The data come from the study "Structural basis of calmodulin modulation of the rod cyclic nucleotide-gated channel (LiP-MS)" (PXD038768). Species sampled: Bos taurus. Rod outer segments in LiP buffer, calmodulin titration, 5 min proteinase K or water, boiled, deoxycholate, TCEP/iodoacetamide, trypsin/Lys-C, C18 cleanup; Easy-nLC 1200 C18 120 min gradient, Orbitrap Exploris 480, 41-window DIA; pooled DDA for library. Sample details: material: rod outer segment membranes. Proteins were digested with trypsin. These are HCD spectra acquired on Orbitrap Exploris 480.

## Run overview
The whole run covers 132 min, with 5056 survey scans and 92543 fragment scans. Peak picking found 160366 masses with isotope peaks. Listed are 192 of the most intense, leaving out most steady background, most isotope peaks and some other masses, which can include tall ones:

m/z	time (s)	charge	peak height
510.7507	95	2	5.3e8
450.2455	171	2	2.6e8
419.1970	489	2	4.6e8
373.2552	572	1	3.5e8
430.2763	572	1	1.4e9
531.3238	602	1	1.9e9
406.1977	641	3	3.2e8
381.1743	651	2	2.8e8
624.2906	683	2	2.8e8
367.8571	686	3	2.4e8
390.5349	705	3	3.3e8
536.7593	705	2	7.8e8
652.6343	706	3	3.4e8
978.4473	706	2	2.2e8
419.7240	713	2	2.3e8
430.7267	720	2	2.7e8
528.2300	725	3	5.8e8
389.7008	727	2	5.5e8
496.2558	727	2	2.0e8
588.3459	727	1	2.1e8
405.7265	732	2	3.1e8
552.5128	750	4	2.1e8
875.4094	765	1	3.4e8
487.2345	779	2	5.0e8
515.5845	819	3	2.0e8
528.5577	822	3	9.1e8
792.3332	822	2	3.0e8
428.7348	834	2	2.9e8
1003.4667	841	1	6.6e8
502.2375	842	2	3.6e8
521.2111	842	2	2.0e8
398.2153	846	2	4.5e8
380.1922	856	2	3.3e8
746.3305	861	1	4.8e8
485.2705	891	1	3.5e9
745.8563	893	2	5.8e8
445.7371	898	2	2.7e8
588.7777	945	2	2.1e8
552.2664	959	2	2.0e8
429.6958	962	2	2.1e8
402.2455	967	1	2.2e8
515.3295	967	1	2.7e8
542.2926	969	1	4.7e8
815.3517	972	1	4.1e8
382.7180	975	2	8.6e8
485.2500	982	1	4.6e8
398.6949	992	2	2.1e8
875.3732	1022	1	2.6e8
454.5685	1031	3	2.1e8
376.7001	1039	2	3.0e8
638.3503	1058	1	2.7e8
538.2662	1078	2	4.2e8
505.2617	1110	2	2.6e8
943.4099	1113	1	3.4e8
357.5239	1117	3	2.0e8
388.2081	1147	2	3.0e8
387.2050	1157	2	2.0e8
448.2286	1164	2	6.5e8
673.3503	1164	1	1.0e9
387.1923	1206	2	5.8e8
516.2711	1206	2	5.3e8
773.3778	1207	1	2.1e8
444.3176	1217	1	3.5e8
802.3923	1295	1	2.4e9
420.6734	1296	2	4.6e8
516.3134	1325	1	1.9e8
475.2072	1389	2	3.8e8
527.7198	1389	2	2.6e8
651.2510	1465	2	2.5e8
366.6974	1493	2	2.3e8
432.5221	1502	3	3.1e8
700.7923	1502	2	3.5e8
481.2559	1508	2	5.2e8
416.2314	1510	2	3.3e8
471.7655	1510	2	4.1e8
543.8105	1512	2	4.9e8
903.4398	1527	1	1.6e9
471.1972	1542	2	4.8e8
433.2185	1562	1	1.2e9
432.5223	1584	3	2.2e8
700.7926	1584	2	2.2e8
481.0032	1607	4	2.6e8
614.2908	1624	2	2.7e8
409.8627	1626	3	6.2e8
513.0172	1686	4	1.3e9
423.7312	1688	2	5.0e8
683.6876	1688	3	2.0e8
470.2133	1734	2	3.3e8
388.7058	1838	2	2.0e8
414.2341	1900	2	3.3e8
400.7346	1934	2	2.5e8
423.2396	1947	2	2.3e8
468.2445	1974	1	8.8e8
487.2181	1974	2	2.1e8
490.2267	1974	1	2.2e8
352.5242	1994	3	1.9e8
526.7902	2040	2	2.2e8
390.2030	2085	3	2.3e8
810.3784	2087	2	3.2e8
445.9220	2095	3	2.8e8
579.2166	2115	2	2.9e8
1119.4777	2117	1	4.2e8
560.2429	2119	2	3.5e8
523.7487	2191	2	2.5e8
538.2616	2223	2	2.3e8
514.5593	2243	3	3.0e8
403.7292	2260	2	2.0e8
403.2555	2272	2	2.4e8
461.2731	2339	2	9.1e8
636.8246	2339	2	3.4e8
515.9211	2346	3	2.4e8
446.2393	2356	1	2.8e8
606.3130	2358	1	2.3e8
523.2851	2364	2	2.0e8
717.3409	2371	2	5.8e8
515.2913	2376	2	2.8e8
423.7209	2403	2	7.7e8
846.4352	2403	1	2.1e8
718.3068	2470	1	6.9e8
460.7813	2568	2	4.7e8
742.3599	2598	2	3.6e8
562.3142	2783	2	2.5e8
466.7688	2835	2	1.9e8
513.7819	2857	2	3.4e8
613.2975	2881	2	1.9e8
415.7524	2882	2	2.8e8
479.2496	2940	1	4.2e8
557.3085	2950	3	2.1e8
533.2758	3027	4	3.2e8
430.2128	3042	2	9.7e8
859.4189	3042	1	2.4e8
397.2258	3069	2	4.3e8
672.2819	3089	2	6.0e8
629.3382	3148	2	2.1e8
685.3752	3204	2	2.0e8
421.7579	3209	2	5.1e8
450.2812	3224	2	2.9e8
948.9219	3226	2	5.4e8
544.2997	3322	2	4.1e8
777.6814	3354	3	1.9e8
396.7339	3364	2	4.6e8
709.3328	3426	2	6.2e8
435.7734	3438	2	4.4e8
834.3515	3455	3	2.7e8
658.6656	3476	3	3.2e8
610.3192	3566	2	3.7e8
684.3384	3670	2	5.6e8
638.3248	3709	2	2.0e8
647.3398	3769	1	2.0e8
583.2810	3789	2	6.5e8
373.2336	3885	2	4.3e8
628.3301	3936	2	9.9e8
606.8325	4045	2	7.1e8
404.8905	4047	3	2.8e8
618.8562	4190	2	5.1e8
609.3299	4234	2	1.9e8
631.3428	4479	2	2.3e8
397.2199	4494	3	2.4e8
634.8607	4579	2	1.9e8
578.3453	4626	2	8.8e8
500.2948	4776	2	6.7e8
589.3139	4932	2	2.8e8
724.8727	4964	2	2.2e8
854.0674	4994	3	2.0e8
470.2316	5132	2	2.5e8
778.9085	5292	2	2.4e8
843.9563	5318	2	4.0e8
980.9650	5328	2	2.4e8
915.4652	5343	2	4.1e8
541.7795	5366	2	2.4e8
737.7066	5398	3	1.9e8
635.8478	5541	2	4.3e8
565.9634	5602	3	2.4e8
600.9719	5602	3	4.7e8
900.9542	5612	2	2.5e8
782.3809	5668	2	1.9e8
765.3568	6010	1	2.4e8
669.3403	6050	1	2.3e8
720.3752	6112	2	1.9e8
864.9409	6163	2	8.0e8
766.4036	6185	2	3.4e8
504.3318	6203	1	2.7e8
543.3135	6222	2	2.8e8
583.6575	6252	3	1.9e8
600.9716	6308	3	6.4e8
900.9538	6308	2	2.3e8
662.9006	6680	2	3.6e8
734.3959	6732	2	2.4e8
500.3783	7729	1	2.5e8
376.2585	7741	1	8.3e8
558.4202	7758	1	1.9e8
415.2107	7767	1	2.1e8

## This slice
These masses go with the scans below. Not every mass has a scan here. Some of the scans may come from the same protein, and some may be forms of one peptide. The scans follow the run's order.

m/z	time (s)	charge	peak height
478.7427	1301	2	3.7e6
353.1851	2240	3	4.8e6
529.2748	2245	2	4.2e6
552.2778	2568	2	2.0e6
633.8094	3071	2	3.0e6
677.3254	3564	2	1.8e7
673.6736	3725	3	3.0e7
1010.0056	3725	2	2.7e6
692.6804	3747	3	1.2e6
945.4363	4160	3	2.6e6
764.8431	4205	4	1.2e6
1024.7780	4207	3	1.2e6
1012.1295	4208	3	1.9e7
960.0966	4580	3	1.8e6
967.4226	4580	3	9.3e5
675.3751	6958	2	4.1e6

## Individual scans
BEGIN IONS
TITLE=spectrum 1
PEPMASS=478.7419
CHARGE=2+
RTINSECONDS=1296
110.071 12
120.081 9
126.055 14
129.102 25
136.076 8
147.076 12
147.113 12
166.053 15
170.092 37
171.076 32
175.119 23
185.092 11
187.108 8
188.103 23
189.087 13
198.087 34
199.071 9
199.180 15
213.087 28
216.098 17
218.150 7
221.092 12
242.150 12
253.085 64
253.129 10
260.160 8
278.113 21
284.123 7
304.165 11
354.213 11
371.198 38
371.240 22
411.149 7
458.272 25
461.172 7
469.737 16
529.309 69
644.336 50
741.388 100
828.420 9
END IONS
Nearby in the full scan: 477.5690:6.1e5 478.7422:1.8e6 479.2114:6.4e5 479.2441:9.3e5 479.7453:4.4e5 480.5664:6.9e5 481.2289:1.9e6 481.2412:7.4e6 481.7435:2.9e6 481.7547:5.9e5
Proposed peptides:
1. QSPDASPVR: confident, 99%
From: Retinol-binding protein 3 (RBP3, P12661)
Assignments: 175.119: y1 | 185.092: internal-SP | 188.103: a2 | 198.087: b2-18 | 199.071: b2-17 | 213.087: internal-PD | 216.098: b2 | 284.123: internal-PDA | 354.213: y3-17 | 371.198: y7^2 | 371.240: y3 | 411.149: b4-17 | 458.272: y4 | 469.737: parent-18^2 | 529.309: y5 | 644.336: y6 | 741.388: y7 | 828.420: y8

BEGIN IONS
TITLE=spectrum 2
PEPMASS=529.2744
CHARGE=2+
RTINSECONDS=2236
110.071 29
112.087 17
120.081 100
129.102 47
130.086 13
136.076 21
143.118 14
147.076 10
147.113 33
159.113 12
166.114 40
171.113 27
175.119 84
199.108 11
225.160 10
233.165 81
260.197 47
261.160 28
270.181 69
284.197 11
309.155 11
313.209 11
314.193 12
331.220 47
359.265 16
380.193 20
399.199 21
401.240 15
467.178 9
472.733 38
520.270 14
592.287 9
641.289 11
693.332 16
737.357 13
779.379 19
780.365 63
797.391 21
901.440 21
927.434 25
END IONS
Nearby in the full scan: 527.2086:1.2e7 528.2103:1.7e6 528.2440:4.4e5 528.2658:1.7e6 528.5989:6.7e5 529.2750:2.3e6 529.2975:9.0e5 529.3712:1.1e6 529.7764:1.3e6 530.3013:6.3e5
Proposed peptides:
1. LFSTYDRR: confident, 98%
From: Retinol-binding protein 3 (RBP3, P12661)
Assignments: 112.087: immonium R-17 | 120.081: immonium F | 136.076: immonium Y | 175.119: y1 | 233.165: a2 | 261.160: b2 | 313.209: y2-18 | 314.193: y2-17 | 331.220: y2 | 399.199: y6^2 | 467.178: internal-STYD | 472.733: y7^2 | 520.270: parent-18^2 | 592.287: y4-17 | 693.332: y5-17 | 779.379: y6-18 | 780.365: y6-17 | 797.391: y6 | 927.434: y7-17

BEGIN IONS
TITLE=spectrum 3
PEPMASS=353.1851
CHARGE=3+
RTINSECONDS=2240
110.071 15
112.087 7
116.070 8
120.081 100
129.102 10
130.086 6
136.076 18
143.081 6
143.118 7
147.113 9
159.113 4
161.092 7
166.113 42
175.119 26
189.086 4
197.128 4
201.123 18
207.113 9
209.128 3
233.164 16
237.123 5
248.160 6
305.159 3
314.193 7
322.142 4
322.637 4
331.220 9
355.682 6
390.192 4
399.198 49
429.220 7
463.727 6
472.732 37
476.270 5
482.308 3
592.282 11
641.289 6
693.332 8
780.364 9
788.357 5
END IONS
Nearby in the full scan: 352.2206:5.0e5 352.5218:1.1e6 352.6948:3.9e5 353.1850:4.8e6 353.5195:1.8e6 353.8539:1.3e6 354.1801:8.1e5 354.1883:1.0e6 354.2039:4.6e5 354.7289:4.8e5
Same neutral mass as scan 2, in a different charge state and at about the same time. Recurring here: that scan's y1, y2, y6^2 and y7^2.
Proposed peptides:
1. LFSTYDRR: confident, 99%
From: Retinol-binding protein 3 (RBP3, P12661)
Assignments: 112.087: immonium R-17 | 120.081: immonium F | 136.076: immonium Y | 161.092: internal-ST-28 | 166.113: y2^2 | 175.119: y1 | 189.086: internal-ST | 233.164: a2 | 305.159: y4^2 | 314.193: y2-17 | 331.220: y2 | 355.682: y5^2 | 390.192: y6-18^2 | 399.198: y6^2 | 429.220: y3-17 | 463.727: y7-18^2 | 472.732: y7^2 | 592.282: y4-17 | 693.332: y5-17 | 780.364: y6-17

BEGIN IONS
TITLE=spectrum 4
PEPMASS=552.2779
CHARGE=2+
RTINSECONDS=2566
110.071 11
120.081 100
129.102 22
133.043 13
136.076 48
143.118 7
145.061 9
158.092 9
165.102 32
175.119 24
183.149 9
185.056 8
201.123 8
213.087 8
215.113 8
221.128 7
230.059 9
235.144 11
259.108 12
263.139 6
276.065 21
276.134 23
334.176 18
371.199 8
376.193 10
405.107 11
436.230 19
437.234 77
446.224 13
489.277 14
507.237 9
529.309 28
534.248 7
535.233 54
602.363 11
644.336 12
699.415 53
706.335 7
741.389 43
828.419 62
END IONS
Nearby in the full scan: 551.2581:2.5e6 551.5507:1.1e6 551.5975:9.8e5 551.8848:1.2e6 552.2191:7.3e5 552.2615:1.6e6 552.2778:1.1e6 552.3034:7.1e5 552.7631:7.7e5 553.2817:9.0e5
Compared with scan 1, the neutral mass is about 147.07 Da heavier. The peaks in common include that scan's y1, y5, y6, y7, y7^2 and y8.
Proposed peptides:
1. FQSPDASPVR: confident, 99%
From: Retinol-binding protein 3 (RBP3, P12661)
Assignments: 120.081: immonium F | 158.092: y1-17 | 175.119: y1 | 259.108: b2-17 | 276.134: b2 | 371.199: y7^2 | 529.309: y5 | 644.336: y6 | 741.389: y7 | 828.419: y8

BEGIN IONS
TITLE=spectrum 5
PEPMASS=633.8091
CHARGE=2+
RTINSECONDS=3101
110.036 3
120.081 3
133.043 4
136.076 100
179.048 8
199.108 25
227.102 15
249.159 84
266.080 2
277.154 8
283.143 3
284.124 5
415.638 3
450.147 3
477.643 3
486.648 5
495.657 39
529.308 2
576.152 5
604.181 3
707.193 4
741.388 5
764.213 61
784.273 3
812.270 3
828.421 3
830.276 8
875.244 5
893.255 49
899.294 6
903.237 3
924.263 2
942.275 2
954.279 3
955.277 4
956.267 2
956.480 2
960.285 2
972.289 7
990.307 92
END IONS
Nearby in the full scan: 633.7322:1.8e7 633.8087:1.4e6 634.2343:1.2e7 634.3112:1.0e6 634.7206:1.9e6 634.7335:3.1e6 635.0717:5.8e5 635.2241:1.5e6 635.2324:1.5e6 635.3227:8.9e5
Against scan 4, this peptide measures about 163.06 Da heavier. Recurring here: that scan's y5, y7 and y8.
Proposed peptides:
1. YFQSPDASPVR: tentative, 55%
From: Retinol-binding protein 3 (RBP3, P12661), if the peptide is right
Assignments: 120.081: immonium F | 136.076: immonium Y | 283.143: a2 | 284.124: internal-PDA | 529.308: y5 | 741.388: y7 | 828.421: y8 | 956.480: y9

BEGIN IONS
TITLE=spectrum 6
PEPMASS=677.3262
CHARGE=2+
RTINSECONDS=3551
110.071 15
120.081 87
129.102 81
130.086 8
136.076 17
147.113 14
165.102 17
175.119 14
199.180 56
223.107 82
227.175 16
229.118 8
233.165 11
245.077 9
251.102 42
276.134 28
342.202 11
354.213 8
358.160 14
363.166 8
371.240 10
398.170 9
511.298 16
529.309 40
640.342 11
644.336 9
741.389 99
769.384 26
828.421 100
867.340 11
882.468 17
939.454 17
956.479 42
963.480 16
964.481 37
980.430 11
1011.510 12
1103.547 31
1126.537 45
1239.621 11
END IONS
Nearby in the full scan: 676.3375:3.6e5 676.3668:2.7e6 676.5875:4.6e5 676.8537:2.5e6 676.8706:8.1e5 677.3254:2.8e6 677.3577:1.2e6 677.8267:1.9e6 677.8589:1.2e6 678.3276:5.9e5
Relative to scan 4, the neutral mass is about 250.10 Da heavier. Shared peaks include that scan's y1, y5, y6, y7 and y8.
Proposed peptides:
1. SYFQSPDASPVR: confident, 99%
From: Retinol-binding protein 3 (RBP3, P12661)
Assignments: 120.081: immonium F | 136.076: immonium Y | 175.119: y1 | 223.107: a2 | 251.102: b2 | 276.134: internal-FQ | 354.213: y3-17 | 363.166: internal-FQS | 371.240: y3 | 398.170: b3 | 511.298: y5-18 | 529.309: y5 | 644.336: y6 | 741.389: y7 | 828.421: y8 | 939.454: y9-17 | 956.479: y9 | 1103.547: y10

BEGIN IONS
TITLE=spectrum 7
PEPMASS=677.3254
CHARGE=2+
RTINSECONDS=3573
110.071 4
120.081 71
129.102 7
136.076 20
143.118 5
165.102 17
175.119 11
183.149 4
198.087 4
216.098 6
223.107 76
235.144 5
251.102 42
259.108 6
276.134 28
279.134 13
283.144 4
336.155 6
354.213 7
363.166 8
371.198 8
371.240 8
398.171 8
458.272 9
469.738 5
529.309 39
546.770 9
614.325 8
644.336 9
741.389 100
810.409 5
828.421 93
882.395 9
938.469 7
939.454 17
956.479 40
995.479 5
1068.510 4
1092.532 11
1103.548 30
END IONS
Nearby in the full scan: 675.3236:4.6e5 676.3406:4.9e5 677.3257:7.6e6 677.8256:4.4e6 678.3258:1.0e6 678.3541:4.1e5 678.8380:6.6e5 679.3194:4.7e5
Same precursor as scan 6 and at about the same time. Shared peaks include scan 6's y1, y3, y5, y6, y7, y8, y9 and y10.
Proposed peptides:
1. SYFQSPDASPVR: confident, 99%
From: Retinol-binding protein 3 (RBP3, P12661)
Assignments: 120.081: immonium F | 136.076: immonium Y | 175.119: y1 | 198.087: internal-QS-18 | 216.098: internal-QS | 223.107: a2 | 251.102: b2 | 276.134: internal-FQ | 354.213: y3-17 | 363.166: internal-FQS | 371.198: y7^2 | 371.240: y3 | 398.171: b3 | 458.272: y4 | 469.738: y9-18^2 | 529.309: y5 | 644.336: y6 | 741.389: y7 | 810.409: y8-18 | 828.421: y8 | 938.469: y9-18 | 939.454: y9-17 | 956.479: y9 | 1103.548: y10

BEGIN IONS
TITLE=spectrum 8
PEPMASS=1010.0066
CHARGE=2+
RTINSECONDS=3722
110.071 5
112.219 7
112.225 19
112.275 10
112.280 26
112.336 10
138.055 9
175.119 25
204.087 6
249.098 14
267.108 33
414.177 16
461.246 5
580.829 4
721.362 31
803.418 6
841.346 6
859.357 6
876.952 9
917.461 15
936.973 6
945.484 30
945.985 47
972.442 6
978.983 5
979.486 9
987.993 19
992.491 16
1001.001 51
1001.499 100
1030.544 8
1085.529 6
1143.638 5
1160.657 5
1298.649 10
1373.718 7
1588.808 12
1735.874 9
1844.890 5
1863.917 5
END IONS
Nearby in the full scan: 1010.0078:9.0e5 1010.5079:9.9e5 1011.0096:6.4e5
Proposed peptides:
1. EHFSQTELLGRPYGTQR: confident, 99%
From: Retinol-binding protein 3 (RBP3, P12661)
Assignments: 110.071: immonium H | 175.119: y1 | 249.098: b2-18 | 267.108: b2 | 414.177: b3 | 461.246: y4 | 580.829: y10^2 | 721.362: y6 | 803.418: y14^2 | 841.346: b7-18 | 859.357: b7 | 876.952: y15^2 | 917.461: y8-17 | 936.973: y16-17^2 | 945.484: y16^2 | 945.985: y16^2 M+1 | 972.442: b8 | 1001.001: parent-18^2 | 1001.499: parent-17^2 | 1030.544: y9-17 | 1085.529: b9 | 1160.657: y10 | 1298.649: b11 | 1373.718: y12-17 | 1588.808: y14-17 | 1735.874: y15-17 | 1844.890: b16

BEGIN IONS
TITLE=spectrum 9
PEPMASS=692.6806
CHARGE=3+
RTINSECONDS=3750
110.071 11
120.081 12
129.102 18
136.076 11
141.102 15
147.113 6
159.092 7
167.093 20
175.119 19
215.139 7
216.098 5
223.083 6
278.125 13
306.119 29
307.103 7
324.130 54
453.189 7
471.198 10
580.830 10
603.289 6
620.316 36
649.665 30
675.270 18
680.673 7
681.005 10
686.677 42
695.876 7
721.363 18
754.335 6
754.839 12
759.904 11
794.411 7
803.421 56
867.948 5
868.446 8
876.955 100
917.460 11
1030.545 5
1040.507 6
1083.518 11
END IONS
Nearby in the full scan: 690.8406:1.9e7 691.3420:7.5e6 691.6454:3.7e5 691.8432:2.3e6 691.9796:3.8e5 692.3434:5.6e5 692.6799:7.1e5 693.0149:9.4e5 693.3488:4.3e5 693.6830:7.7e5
Proposed peptides:
1. EH(+57.02)FSQTELLGRPYGTQR: doubtful, 20%
2. (+57.02)-EHFSQTELLGRPYGTQR: doubtful, 15%
Positional isomers that this scan does not fully resolve.
From: Retinol-binding protein 3 (RBP3, P12661), if the peptide is right
Assignments, taking the likeliest candidate: 110.071: immonium H | 120.081: immonium F | 136.076: immonium Y | 175.119: y1 | 216.098: internal-SQ | 306.119: b2-18 | 324.130: b2 | 453.189: b3-18 | 471.198: b3 | 580.830: y10^2 | 649.665: y16^3 | 686.677: parent-18^3 | 695.876: y12^2 | 721.363: y6 | 759.904: y13^2 | 794.411: y14-18^2 | 803.421: y14^2 | 867.948: y15-18^2 | 868.446: y15-17^2 | 876.955: y15^2 | 917.460: y8-17 | 1030.545: y9-17

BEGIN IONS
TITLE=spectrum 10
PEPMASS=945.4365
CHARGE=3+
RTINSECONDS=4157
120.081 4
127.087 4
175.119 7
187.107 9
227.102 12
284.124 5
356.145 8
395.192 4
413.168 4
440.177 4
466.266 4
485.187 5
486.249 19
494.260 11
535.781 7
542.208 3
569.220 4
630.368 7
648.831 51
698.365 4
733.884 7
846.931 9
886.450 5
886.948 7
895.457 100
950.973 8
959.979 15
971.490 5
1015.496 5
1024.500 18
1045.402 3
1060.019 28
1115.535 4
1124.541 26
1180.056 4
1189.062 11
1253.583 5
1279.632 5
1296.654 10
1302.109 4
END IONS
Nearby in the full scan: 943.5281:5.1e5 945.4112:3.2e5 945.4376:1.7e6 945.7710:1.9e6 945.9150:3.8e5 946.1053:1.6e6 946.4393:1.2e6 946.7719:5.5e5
Proposed peptides:
1. SSGPEEEAEEPPEAVPEVPEDEAVRR: confident, 99%
From: Retinol-binding protein 3 (RBP3, P12661)
Assignments: 175.119: y1 | 227.102: internal-PE | 284.124: internal-GPE | 356.145: internal-PEE | 395.192: internal-PPEA | 413.168: internal-GPEE | 440.177: b5-18 | 485.187: internal-PEEE | 486.249: y8^2 | 494.260: internal-PPEAV | 535.781: y9^2 | 542.208: internal-PEDEA | 569.220: b6-18 | 630.368: y5 | 648.831: y11^2 | 698.365: y12^2 | 733.884: y13^2 | 846.931: y15^2 | 886.450: y16-18^2 | 886.948: y16-17^2 | 895.457: y16^2 | 950.973: y17-18^2 | 959.979: y17^2 | 971.490: y8 | 1015.496: y18-18^2 | 1024.500: y18^2 | 1045.402: b10 | 1060.019: y19^2 | 1115.535: y20-18^2 | 1124.541: y20^2 | 1180.056: y21-18^2 | 1189.062: y21^2 | 1253.583: y22^2 | 1279.632: y11-17 | 1296.654: y11 | 1302.109: y23^2

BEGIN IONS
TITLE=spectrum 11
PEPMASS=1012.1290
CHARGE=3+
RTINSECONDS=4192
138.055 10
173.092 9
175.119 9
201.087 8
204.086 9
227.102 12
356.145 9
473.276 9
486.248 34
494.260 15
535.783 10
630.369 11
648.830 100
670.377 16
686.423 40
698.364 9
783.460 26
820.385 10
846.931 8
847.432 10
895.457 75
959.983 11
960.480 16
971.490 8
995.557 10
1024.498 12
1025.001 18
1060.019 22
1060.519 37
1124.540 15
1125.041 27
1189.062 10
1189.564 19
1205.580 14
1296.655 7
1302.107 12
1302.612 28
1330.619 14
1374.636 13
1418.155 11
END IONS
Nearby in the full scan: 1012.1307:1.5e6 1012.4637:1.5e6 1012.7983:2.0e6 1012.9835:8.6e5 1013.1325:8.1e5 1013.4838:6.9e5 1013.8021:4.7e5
Compared with scan 10, this peptide measures about 200.08 Da heavier. The peaks in common include that scan's y15^2, y16^2, y17^2, y18^2, y19^2, y20^2, y21^2 and y23^2.
Proposed peptides:
1. EASSGPEEEAEEPPEAVPEVPEDEAVRR: confident, 99%
From: Retinol-binding protein 3 (RBP3, P12661)
Assignments: 173.092: a2 | 175.119: y1 | 201.087: b2 | 227.102: internal-PE | 356.145: internal-PEE | 486.248: y8^2 | 494.260: internal-PPEAV | 535.783: y9^2 | 630.369: y5 | 648.830: y11^2 | 698.364: y12^2 | 846.931: y15^2 | 847.432: y15^2 M+1 | 895.457: y16^2 | 959.983: y17^2 | 960.480: y17^2 M+1 | 971.490: y8 | 1024.498: y18^2 | 1025.001: y18^2 M+1 | 1060.019: y19^2 | 1060.519: y19^2 M+1 | 1124.540: y20^2 | 1125.041: y20^2 M+1 | 1189.062: y21^2 | 1189.564: y21^2 M+1 | 1296.655: y11 | 1302.107: y23^2 | 1302.612: y23^2 M+1 | 1330.619: y24^2

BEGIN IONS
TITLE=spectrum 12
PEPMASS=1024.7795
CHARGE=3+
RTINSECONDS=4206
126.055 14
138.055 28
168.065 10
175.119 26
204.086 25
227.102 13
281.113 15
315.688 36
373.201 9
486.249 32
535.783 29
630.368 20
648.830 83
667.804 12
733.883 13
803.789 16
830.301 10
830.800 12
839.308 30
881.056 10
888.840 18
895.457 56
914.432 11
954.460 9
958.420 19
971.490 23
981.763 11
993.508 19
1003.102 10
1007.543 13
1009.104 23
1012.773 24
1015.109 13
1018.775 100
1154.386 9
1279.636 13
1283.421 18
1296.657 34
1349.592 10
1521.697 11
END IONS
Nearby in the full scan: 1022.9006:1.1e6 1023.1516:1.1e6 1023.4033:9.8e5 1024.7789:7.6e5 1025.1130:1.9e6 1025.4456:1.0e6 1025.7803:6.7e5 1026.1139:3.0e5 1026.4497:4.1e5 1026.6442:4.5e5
Proposed peptides:
1. EASSGPEEEAEEPPEAVPEVPEDEAVRR and a calcium ion in place of two protons (+37.947 Da), position not fixed by the fragments: tentative, 40%
From: Retinol-binding protein 3 (RBP3, P12661), if the peptide is right
Assignments: 175.119: y1 | 227.102: internal-EP | 315.688: y5^2 | 373.201: y6^2 | 486.249: y8^2 | 535.783: y9^2 | 630.368: y5 | 648.830: y11^2 | 733.883: y13^2 | 895.457: y16^2 | 954.460: y8-17 | 971.490: y8 | 981.763: y27^3 | 1018.775: parent-18^3 | 1154.386: b11 | 1279.636: y11-17 | 1283.421: b12 | 1296.657: y11 | 1349.592: y24^2

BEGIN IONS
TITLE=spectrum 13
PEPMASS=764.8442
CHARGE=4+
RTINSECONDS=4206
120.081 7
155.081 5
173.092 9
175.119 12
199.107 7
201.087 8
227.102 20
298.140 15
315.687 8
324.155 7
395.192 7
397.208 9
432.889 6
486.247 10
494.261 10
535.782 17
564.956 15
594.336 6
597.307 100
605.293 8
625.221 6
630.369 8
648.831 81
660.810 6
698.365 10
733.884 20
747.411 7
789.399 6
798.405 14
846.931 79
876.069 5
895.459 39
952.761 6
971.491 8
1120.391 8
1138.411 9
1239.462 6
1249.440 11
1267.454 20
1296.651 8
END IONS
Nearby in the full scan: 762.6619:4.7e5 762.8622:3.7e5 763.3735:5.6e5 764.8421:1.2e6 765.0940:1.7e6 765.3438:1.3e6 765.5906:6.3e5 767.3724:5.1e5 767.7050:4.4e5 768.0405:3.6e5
Proposed peptides:
1. EASSGPEEEAEEPPEAVPEVPEDEAVRR plus a sodium ion in place of a proton (+21.982 Da), site not determined: tentative, 40%
From: Retinol-binding protein 3 (RBP3, P12661), if the peptide is right
Assignments: 155.081: internal-GP | 173.092: a2 | 175.119: y1 | 199.107: internal-EP-28 | 201.087: b2 | 227.102: internal-EP | 298.140: internal-PEA | 315.687: y5^2 | 324.155: internal-EPP | 395.192: internal-PPEA | 397.208: internal-PEAV | 432.889: y11^3 | 486.247: y8^2 | 494.261: internal-PPEAV | 535.782: y9^2 | 564.956: y15^3 | 597.307: y16^3 | 630.369: y5 | 648.831: y11^2 | 698.365: y12^2 | 733.884: y13^2 | 789.399: y14-18^2 | 798.405: y14^2 | 846.931: y15^2 | 895.459: y16^2 | 952.761: y26^3 | 971.491: y8 | 1138.411: b11 | 1239.462: a12 | 1249.440: b12-18 | 1267.454: b12 | 1296.651: y11

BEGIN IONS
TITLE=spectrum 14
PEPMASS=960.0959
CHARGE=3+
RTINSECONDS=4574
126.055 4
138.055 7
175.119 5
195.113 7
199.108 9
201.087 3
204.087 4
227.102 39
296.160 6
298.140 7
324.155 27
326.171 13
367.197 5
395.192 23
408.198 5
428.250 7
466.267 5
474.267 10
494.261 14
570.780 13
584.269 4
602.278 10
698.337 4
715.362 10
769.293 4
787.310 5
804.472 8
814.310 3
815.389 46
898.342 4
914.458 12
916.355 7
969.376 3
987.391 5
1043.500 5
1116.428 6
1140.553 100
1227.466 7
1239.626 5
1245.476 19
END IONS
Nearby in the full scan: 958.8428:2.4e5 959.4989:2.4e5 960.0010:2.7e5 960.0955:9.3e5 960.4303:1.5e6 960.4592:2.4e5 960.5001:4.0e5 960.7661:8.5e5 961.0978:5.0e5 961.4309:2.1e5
Compared with scan 11, this peptide measures about 156.10 Da lighter. Shared peaks include scan 11's b2 and y1. Moved by the same mass, divided by the ion's charge: scan 11's y5 to 474.267 (y4 here), y8 to 815.389 (y7 here), y8^2 to 408.198 (y7^2 here), y11 to 1140.553 (y10 here), y11^2 to 570.780 (y10^2 here).
Proposed peptides:
1. EASSGPEEEAEEPPEAVPEVPEDEAVR: confident, 99%
From: Retinol-binding protein 3 (RBP3, P12661)
Assignments: 175.119: y1 | 195.113: internal-PP | 199.108: internal-PE-28 | 201.087: b2 | 227.102: internal-PE | 298.140: internal-PEA | 324.155: internal-EPP | 326.171: internal-VPE | 395.192: internal-PPEA | 408.198: y7^2 | 474.267: y4 | 494.261: internal-PPEAV | 570.780: y10^2 | 769.293: b8-18 | 787.310: b8 | 815.389: y7 | 898.342: b9-18 | 914.458: y8 | 916.355: b9 | 969.376: b10-18 | 987.391: b10 | 1043.500: y9 | 1116.428: b11 | 1140.553: y10 | 1227.466: b12-18 | 1239.626: y11 | 1245.476: b12

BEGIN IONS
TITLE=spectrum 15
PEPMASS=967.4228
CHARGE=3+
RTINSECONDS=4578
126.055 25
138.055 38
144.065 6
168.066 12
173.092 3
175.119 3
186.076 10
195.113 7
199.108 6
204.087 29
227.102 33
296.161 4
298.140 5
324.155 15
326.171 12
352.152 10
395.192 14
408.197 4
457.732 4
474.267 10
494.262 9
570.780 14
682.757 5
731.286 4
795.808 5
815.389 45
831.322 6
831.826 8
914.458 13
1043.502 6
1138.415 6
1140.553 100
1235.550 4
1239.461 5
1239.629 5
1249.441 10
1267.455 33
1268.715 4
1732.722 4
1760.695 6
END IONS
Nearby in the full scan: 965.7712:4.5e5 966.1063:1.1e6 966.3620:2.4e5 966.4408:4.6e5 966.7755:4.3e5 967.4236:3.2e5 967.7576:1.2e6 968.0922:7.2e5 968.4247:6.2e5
Proposed peptides:
1. EASSGPEEEAEEPPEAVPEVPEDEAVR plus a sodium ion in place of a proton (+21.982 Da), site not determined: tentative, 40%
From: Retinol-binding protein 3 (RBP3, P12661), if the peptide is right
Assignments: 173.092: a2 | 175.119: y1 | 195.113: internal-PP | 199.108: internal-PE-28 | 227.102: internal-PE | 298.140: internal-PEA | 324.155: internal-EPP | 326.171: internal-VPE | 395.192: internal-PPEA | 408.197: y7^2 | 457.732: y8^2 | 474.267: y4 | 494.262: internal-PPEAV | 570.780: y10^2 | 815.389: y7 | 914.458: y8 | 1043.502: y9 | 1138.415: b11 | 1140.553: y10 | 1239.461: a12 | 1239.629: y11 | 1249.441: b12-18 | 1267.455: b12

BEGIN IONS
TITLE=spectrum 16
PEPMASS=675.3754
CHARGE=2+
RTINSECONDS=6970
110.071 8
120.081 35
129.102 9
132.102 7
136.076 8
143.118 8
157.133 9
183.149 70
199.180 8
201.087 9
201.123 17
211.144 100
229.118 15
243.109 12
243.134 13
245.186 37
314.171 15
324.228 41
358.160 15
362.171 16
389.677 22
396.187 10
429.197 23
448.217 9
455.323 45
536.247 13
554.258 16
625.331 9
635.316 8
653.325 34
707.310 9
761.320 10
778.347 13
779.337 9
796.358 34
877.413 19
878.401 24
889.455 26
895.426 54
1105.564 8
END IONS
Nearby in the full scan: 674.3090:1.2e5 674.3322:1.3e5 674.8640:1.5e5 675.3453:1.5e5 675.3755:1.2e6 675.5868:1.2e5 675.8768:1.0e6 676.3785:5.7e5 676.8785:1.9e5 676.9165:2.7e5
Proposed peptides:
1. QNPGGPSSAVPLLL: fairly confident, 90%
From: Retinol-binding protein 3 (RBP3, P12661)
Assignments: 132.102: y1 | 243.109: b2 | 245.186: y2 | 324.228: internal-PLL | 396.187: internal-PGGPS | 455.323: y4 | 707.310: b8-18 | 778.347: b9-18 | 779.337: b9-17 | 796.358: b9 | 877.413: b10-18 | 878.401: b10-17 | 895.426: b10 | 1105.564: b12

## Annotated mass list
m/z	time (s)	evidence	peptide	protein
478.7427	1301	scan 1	QSPDASPVR	RBP3
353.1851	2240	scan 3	LFSTYDRR	RBP3
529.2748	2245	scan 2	LFSTYDRR	RBP3
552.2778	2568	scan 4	FQSPDASPVR	RBP3
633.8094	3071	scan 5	YFQSPDASPVR (uncertain)	RBP3, if the peptide is right
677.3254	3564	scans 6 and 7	SYFQSPDASPVR	RBP3
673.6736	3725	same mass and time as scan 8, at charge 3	EHFSQTELLGRPYGTQR	RBP3
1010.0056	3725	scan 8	EHFSQTELLGRPYGTQR	RBP3
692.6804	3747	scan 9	EH(+57.02)FSQTELLGRPYGTQR (only a guess)	RBP3, if the peptide is right
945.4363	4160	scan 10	SSGPEEEAEEPPEAVPEVPEDEAVRR	RBP3
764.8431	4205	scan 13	EASSGPEEEAEEPPEAVPEVPEDEAVRR with a sodium ion in place of a proton (+21.982 Da) (unlocalised) (only a guess)	RBP3, if the peptide is right
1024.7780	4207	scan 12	EASSGPEEEAEEPPEAVPEVPEDEAVRR + a calcium ion in place of two protons (+37.947 Da) (site open) (only a guess)	RBP3, if the peptide is right
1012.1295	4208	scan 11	EASSGPEEEAEEPPEAVPEVPEDEAVRR	RBP3
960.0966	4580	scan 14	EASSGPEEEAEEPPEAVPEVPEDEAVR	RBP3
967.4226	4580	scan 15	EASSGPEEEAEEPPEAVPEVPEDEAVR + a sodium ion in place of a proton (+21.982 Da) (site open) (only a guess)	RBP3, if the peptide is right
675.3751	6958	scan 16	QNPGGPSSAVPLLL	RBP3

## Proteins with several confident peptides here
- Scans 1, 2, 3, 4, 6, 7, 8, 10, 11, 14 and 16: 9 peptides of Retinol-binding protein 3 (RBP3, P12661). These scans cover residues 394-421, 478-511 and 517-533 of its 1286 residues. Scans 5, 9, 12, 13 and 15 may belong here too.